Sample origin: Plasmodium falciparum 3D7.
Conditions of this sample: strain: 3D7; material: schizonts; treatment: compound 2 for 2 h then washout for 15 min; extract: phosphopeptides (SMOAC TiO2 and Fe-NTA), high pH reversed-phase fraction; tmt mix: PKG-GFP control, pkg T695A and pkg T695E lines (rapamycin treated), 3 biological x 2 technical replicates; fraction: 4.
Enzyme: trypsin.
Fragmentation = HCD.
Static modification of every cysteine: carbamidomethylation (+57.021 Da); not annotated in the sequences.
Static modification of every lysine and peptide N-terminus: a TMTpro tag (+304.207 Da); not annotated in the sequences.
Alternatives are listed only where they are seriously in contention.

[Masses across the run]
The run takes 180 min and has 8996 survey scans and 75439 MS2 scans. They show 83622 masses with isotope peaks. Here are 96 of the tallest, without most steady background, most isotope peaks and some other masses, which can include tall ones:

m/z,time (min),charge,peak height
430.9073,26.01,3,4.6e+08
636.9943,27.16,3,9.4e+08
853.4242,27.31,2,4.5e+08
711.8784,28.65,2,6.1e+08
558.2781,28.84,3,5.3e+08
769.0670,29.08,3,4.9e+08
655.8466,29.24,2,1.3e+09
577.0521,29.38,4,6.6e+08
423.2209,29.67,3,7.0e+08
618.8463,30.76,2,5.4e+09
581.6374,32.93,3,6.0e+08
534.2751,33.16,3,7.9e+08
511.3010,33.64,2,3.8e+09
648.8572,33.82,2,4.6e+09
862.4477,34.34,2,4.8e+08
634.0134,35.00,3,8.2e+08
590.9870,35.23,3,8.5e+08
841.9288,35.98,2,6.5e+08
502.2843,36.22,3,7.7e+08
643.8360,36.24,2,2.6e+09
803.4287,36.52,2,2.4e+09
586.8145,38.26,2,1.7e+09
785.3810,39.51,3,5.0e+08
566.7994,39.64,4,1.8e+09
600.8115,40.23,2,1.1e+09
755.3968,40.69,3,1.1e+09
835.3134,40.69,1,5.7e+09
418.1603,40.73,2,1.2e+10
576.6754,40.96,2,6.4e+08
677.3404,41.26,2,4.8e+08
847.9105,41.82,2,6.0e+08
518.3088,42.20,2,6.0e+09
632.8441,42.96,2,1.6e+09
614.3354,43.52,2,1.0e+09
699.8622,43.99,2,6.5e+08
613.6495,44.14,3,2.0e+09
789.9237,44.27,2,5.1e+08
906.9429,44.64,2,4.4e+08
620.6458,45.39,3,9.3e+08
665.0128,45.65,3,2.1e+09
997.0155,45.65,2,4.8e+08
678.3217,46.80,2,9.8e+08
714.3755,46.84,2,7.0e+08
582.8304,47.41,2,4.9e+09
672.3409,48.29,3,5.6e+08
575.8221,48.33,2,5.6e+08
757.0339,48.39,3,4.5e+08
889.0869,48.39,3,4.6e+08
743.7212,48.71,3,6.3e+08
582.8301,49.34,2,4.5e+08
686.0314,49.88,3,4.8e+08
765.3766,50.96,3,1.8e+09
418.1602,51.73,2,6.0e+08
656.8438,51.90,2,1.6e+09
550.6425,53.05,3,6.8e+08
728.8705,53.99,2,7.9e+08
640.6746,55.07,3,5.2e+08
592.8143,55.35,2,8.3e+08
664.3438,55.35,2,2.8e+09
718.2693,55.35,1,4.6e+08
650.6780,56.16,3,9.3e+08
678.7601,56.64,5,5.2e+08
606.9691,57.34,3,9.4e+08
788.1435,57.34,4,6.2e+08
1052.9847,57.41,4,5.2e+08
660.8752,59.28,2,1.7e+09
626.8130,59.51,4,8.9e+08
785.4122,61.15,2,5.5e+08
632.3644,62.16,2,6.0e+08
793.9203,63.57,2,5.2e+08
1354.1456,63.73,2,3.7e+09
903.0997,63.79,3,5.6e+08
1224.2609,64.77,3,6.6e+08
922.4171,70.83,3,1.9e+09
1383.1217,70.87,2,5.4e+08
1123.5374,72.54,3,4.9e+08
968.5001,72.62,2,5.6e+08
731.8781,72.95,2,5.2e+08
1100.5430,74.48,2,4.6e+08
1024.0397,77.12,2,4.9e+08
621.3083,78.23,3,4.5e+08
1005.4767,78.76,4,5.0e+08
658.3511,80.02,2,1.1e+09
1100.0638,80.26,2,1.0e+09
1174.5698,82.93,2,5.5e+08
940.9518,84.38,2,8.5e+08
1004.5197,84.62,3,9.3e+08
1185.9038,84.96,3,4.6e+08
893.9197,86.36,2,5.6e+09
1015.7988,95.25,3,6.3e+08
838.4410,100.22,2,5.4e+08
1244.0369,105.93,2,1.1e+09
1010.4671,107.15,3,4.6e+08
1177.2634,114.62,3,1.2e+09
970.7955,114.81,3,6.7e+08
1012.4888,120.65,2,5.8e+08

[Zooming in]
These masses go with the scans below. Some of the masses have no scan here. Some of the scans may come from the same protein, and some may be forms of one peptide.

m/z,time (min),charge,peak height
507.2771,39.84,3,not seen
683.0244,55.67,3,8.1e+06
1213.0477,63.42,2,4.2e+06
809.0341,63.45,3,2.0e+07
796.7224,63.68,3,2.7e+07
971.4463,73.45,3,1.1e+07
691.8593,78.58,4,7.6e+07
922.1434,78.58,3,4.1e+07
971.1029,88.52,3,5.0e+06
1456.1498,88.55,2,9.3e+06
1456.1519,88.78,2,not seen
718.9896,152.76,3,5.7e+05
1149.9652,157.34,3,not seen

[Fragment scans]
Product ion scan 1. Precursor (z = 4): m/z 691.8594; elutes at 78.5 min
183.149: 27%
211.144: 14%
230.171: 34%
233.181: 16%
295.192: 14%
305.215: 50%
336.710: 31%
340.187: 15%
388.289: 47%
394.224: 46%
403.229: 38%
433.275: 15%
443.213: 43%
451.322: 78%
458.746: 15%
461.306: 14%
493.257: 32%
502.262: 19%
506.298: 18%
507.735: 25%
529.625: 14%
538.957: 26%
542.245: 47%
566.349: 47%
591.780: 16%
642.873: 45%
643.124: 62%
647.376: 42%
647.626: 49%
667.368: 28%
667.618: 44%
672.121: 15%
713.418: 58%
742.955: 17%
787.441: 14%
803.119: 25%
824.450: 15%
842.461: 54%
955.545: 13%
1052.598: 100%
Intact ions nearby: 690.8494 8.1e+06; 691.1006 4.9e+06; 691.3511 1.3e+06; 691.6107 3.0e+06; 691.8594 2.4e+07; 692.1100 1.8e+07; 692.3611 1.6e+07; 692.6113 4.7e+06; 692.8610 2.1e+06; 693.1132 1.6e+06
Interpretation: QRT(ph)DES(ph)VKPIEFDK (confidence 99%)
Source protein: E1 ubiquitin-activating enzyme (PF3D7_1225800, Q8I5F9)
Peak identities:
1052.60: y6+
451.32: y1+
713.42: y3+
842.46: y4+
305.22: whole tag
566.35: y2+
542.25: b6-H3PO4++
394.22: b4-H3PO4++
667.62: precursor-H3PO4++++ isotope
443.21: b4++
336.71: b3-H3PO4++
667.37: precursor-H3PO4++++
183.15: internal PI-CO
507.74: b5++
742.96: y7++
591.78: b7-H3PO4++
433.28: b1+
458.75: b5-H3PO4++
340.19: internal PIE
824.45: y4-H2O+
295.19: b2++
211.14: internal PI
787.44: b4-H3PO4+
955.55: y5+

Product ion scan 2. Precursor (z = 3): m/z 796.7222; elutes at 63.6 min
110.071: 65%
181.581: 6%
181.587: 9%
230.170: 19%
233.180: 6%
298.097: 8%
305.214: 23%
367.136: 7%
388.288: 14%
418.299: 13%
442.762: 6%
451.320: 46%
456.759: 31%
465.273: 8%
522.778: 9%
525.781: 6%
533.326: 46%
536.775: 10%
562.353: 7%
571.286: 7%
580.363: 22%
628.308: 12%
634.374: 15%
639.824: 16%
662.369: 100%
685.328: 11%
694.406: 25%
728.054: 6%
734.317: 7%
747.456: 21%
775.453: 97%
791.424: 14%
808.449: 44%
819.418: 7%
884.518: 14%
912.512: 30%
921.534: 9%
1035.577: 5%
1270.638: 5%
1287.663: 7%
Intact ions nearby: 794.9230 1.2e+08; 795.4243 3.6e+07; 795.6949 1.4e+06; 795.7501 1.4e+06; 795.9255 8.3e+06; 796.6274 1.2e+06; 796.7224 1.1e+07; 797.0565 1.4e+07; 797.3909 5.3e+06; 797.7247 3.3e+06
Interpretation: LDEIHCS(ph)NNINNEK (confidence 99%)
Source protein: Oocyst rupture protein 1, putative (PF3D7_1146600, Q8IHQ2)
Peak identities:
662.37: b3+
775.45: b4+
110.07: immonium H
533.33: b2+
451.32: y1+
808.45: y4+
456.76: b5++
912.51: b5+
694.41: y3+
305.21: whole tag
580.36: y2+
747.46: a4+
634.37: a3+
791.42: y4-NH3+
884.52: a5+
418.30: b1+
628.31: b8-H3PO4++
685.33: b9-H3PO4++
536.78: b6++
921.53: y5+
298.10: internal HC
571.29: b7-H3PO4++
734.32: b9++
562.35: y2-H2O+
1035.58: y6+

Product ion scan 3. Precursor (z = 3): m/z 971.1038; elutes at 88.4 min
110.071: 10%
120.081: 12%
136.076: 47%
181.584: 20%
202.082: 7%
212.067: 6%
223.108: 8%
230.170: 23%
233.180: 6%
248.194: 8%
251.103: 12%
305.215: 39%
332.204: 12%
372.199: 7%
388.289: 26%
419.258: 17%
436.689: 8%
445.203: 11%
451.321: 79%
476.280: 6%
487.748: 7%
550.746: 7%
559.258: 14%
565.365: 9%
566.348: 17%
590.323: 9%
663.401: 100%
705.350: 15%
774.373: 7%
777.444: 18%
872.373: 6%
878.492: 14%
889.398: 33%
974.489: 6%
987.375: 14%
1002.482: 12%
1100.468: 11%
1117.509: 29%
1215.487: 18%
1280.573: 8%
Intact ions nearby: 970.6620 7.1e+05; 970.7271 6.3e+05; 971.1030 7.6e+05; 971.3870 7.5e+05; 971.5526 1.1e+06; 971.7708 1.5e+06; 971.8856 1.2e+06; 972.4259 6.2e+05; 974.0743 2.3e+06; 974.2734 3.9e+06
Interpretation: NGNDS(ph)DIDYGSNFSYTNPDK (confidence 99%)
Source protein: Oocyst rupture protein 1, putative (PF3D7_1146600, Q8IHQ2)
Peak identities:
663.40: y3+
451.32: y1+
136.08: immonium Y
305.22: whole tag
889.40: b6-H3PO4+
1117.51: b8-H3PO4+
1215.49: b8+
777.44: y4+
566.35: y2+
419.26: b1+
705.35: b4+
878.49: y5+
987.38: b6+
251.10: internal SY
120.08: immonium F
1002.48: b7-H3PO4+
332.20: y3++
1100.47: b7+
590.32: b3+
223.11: internal SY-CO
1280.57: b9-H3PO4+
774.37: b5-H3PO4+
202.08: internal SN
476.28: b2+

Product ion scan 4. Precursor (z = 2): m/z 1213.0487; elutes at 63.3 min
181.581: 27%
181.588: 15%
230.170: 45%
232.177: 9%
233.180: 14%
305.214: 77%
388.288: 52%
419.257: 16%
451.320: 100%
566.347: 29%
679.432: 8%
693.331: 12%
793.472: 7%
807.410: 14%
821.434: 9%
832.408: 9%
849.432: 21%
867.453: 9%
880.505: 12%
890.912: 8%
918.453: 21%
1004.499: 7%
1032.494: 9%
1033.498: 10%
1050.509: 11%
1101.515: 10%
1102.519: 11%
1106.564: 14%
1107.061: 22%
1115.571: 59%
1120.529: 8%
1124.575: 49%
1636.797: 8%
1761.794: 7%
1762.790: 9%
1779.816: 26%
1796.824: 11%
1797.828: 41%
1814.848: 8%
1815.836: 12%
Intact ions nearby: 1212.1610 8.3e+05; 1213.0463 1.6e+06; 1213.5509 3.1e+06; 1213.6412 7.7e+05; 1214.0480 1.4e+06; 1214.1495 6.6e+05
Interpretation: NCNRSNS(ph)FT(ph)SNIDK (confidence 65%); alternatively NCNRS(ph)NS(ph)FTSNIDK (confidence 15%); alternatively NCNRS(ph)NSFT(ph)SNIDK (confidence 10%)
The site of the modification is ambiguous.
Source protein: Oocyst rupture protein 1, putative (PF3D7_1146600, Q8IHQ2)
Peak identities, taking the likeliest candidate:
451.32: y1+
305.21: whole tag
566.35: y2+
849.43: b4+
918.45: b5-H2O+
419.26: b1+
880.51: y5+
693.33: b3+
1050.51: b6+
1033.50: b6-H2O+ isotope
832.41: b4-NH3+
1032.49: b6-H2O+
821.43: a4+
679.43: y3+
793.47: y4+

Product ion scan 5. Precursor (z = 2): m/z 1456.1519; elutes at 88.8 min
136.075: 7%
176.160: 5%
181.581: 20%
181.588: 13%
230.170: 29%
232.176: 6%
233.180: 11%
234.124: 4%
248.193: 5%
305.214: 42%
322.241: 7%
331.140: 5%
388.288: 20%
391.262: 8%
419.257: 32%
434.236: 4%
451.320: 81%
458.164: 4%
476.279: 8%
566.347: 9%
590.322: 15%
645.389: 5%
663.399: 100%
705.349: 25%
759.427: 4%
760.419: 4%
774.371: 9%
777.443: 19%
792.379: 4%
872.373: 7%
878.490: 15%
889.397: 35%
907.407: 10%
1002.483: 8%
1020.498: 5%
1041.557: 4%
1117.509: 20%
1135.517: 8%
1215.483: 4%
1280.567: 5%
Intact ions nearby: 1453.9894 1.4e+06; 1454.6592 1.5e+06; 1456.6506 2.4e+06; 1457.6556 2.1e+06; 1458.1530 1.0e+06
Interpretation: NGNDSDIDYGSNFS(ph)YTNPDK (confidence 50%); alternatively NGNDSDIDYGS(ph)NFSYTNPDK (confidence 45%); alternatively NGNDSDIDY(ph)GSNFSYTNPDK (confidence 5%)
The site of the modification is ambiguous.
Source protein: Oocyst rupture protein 1, putative (PF3D7_1146600, Q8IHQ2)
Peak identities, taking the likeliest candidate:
663.40: y3+
451.32: y1+
305.21: whole tag
889.40: b6-H2O+
419.26: b1+
705.35: b4+
1117.51: b8-H2O+
777.44: y4+
878.49: y5+
590.32: b3+
907.41: b6+
774.37: b5-H2O+
566.35: y2+
391.26: a1+
1135.52: b8+
476.28: b2+
1002.48: b7-H2O+
136.08: immonium Y
1280.57: b9-H2O+
645.39: y3-H2O+
1020.50: b7+
1041.56: y6+
760.42: y4-NH3+
792.38: b5+
759.43: y4-H2O+

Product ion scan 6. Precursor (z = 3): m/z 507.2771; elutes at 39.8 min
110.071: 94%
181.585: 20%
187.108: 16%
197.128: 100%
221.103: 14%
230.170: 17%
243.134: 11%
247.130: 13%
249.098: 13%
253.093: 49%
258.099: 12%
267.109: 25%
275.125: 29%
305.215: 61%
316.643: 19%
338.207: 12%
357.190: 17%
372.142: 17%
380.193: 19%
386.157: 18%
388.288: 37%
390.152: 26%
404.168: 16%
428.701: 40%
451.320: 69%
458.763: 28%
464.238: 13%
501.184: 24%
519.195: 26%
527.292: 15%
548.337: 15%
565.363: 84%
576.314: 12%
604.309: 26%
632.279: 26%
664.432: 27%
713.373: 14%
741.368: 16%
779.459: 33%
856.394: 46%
Interpretation: TDYGDVNK (confidence 40%); alternatively another sequence or form (confidence 60%)
Source protein: EMP1 protein (A0A5P1A059), if the peptide is right
Peak identities:
565.36: y2+
451.32: y1+
305.22: whole tag
856.39: b5+
779.46: y4+
664.43: y3+
741.37: b4+
548.34: y2-NH3+

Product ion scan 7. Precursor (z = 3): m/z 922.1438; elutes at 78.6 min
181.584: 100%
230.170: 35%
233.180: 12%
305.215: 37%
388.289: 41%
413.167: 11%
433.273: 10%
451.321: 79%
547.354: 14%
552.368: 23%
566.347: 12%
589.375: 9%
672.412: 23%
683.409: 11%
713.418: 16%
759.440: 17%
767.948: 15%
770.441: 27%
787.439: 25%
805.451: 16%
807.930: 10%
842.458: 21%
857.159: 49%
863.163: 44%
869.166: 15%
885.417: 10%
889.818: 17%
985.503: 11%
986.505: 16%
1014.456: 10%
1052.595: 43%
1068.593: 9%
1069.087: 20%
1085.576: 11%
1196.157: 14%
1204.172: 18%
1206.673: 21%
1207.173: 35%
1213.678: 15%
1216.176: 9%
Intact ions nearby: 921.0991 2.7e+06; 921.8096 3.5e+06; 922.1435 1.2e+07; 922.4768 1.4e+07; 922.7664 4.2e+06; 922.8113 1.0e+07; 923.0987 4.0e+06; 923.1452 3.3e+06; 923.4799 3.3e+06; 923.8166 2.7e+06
Same neutral mass as scan 1, in a different charge state and at about the same time. Shared peaks include scan 1's b1+, y1+, y2+, y3+, y4+ and y6+.
Interpretation: QRT(ph)DES(ph)VKPIEFDK (confidence 99%)
Source protein: E1 ubiquitin-activating enzyme (PF3D7_1225800, Q8I5F9)
Peak identities:
451.32: y1+
1052.60: y6+
305.22: whole tag
787.44: b4-H3PO4+
672.41: b3-H3PO4+
842.46: y4+
713.42: y3+
566.35: y2+
807.93: b8-H3PO4++
433.27: b1+
885.42: b4+
1014.46: b5+
589.38: b2+

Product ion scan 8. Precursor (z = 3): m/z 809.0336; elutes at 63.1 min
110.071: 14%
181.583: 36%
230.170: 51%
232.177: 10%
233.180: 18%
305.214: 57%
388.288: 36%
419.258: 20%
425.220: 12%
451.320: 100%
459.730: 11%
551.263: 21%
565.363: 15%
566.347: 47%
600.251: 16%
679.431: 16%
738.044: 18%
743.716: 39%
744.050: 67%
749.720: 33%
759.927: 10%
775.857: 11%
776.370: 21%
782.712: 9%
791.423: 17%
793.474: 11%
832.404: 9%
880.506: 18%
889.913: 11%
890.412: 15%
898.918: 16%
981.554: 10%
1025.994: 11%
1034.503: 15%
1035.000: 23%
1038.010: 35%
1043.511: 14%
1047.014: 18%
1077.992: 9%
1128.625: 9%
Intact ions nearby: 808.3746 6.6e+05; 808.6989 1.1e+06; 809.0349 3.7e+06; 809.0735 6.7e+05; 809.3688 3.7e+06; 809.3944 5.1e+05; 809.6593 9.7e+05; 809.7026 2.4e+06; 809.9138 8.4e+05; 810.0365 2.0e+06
Interpretation: NCNRS(ph)NS(ph)FTSNIDK (confidence 99%)
Source protein: Oocyst rupture protein 1, putative (PF3D7_1146600, Q8IHQ2)
Peak identities:
451.32: y1+
305.21: whole tag
566.35: y2+
776.37: precursor-H3PO4+++
419.26: b1+
880.51: y5+
679.43: y3+
600.25: b7-H3PO4++
425.22: b4++
459.73: b5-H3PO4++
793.47: y4+
981.55: y6+
832.40: b4-NH3+
1128.63: y7+

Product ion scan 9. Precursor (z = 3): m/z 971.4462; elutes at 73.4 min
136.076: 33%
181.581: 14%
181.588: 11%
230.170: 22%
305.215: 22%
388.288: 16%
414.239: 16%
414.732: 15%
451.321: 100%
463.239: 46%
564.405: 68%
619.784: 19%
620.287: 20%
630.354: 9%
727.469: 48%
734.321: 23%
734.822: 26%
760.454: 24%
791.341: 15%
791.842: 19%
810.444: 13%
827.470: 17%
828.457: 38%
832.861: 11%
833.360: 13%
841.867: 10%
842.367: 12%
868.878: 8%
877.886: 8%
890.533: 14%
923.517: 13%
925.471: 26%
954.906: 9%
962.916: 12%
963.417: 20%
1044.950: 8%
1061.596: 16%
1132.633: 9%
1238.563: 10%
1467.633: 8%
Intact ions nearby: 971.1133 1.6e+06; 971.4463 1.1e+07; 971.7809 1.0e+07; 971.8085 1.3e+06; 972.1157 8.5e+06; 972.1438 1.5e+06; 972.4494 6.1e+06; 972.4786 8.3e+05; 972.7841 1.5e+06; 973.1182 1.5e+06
Interpretation: no confident match

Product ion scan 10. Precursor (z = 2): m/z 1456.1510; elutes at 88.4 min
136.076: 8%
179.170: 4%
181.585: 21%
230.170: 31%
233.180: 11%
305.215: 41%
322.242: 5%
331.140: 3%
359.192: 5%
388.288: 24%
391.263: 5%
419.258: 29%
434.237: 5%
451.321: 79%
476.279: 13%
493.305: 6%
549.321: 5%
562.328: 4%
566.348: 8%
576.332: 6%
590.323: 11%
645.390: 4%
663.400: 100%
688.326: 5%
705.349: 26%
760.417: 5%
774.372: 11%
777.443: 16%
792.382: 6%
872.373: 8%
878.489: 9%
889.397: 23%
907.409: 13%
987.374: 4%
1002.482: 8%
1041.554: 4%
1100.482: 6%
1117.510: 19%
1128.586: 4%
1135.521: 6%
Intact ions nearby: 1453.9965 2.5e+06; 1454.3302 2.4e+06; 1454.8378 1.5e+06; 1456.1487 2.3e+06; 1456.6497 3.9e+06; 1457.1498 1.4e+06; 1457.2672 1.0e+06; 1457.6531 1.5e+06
The same neutral mass as scan 3, at another charge and at about the same time. A modification may sit on another residue here, which would move the fragments between the two sites. The peaks in common include scan 3's b2+, b3+, b4+, y1+, y2+, y3+, y4+ and y5+.
Interpretation: NGNDSDIDYGS(ph)NFSYTNPDK (confidence 60%); alternatively NGNDSDIDY(ph)GSNFSYTNPDK (confidence 20%); alternatively NGNDS(ph)DIDYGSNFSYTNPDK (confidence 15%)
The site of the modification is ambiguous.
Source protein: Oocyst rupture protein 1, putative (PF3D7_1146600, Q8IHQ2)
Peak identities, taking the likeliest candidate:
663.40: y3+
451.32: y1+
305.22: whole tag
419.26: b1+
705.35: b4+
889.40: b6-H2O+
1117.51: b8-H2O+
777.44: y4+
907.41: b6+
476.28: b2+
774.37: b5-H2O+
590.32: b3+
878.49: y5+
136.08: immonium Y
566.35: y2+
1002.48: b7-H2O+
792.38: b5+
1135.52: b8+
391.26: a1+
549.32: y2-NH3+
688.33: b4-NH3+
760.42: y4-NH3+
1041.55: y6+
1128.59: y7+
645.39: y3-H2O+
562.33: a3+

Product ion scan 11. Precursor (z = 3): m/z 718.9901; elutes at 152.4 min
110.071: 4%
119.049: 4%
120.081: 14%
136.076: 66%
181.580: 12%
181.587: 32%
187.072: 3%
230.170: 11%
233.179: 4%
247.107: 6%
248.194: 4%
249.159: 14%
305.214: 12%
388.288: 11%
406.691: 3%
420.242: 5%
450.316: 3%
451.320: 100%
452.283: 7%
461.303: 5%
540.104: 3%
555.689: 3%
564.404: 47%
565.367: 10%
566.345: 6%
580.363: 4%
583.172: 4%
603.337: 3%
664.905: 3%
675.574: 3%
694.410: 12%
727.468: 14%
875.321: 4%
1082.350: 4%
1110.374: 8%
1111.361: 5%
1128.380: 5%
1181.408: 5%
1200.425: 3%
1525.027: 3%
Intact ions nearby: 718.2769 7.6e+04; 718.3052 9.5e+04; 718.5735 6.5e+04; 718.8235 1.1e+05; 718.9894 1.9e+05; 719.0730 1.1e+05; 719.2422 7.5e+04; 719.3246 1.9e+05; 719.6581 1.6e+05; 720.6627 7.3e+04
Interpretation: no confident match

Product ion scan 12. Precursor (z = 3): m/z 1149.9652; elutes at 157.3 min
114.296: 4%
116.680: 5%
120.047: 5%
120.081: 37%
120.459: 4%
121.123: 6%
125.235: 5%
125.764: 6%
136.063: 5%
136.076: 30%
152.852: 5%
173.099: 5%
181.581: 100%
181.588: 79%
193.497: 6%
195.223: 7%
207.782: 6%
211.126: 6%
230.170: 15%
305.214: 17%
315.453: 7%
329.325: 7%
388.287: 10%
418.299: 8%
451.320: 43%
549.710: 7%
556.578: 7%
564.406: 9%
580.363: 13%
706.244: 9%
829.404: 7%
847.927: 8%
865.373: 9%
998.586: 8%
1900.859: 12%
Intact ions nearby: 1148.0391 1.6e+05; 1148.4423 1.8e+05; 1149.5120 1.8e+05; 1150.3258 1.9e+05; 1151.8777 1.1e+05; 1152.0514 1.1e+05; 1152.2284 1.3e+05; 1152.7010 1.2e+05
Interpretation: no reliable match

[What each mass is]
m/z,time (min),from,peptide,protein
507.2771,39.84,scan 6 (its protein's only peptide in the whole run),TDYGDVNK (only a guess),"EMP1 protein (A0A5P1A059), if the peptide is right (rests on one peptide)"
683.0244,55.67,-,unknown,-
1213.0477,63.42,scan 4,NCNRSNS(ph)FT(ph)SNIDK (site uncertain),"Oocyst rupture protein 1, putative (Q8IHQ2)"
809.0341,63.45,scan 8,NCNRS(ph)NS(ph)FTSNIDK,"Oocyst rupture protein 1, putative (Q8IHQ2)"
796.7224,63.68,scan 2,LDEIHCS(ph)NNINNEK,"Oocyst rupture protein 1, putative (Q8IHQ2)"
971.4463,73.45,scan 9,unknown,-
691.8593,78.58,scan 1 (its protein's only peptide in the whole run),QRT(ph)DES(ph)VKPIEFDK,E1 ubiquitin-activating enzyme (Q8I5F9) (rests on one peptide)
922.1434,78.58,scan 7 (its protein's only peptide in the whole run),QRT(ph)DES(ph)VKPIEFDK,E1 ubiquitin-activating enzyme (Q8I5F9) (rests on one peptide)
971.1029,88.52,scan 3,NGNDS(ph)DIDYGSNFSYTNPDK,"Oocyst rupture protein 1, putative (Q8IHQ2)"
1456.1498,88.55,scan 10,NGNDSDIDYGS(ph)NFSYTNPDK (site uncertain),"Oocyst rupture protein 1, putative (Q8IHQ2)"
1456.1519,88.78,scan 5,NGNDSDIDYGSNFS(ph)YTNPDK (site uncertain),"Oocyst rupture protein 1, putative (Q8IHQ2)"
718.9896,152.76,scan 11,unknown,-
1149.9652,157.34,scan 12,unknown,-

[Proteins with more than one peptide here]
- Scans 2, 3, 4, 5, 8 and 10: 3 peptides of Oocyst rupture protein 1, putative (PF3D7_1146600, Q8IHQ2). These scans cover residues 43-56 and 133-166 of its 1301 residues.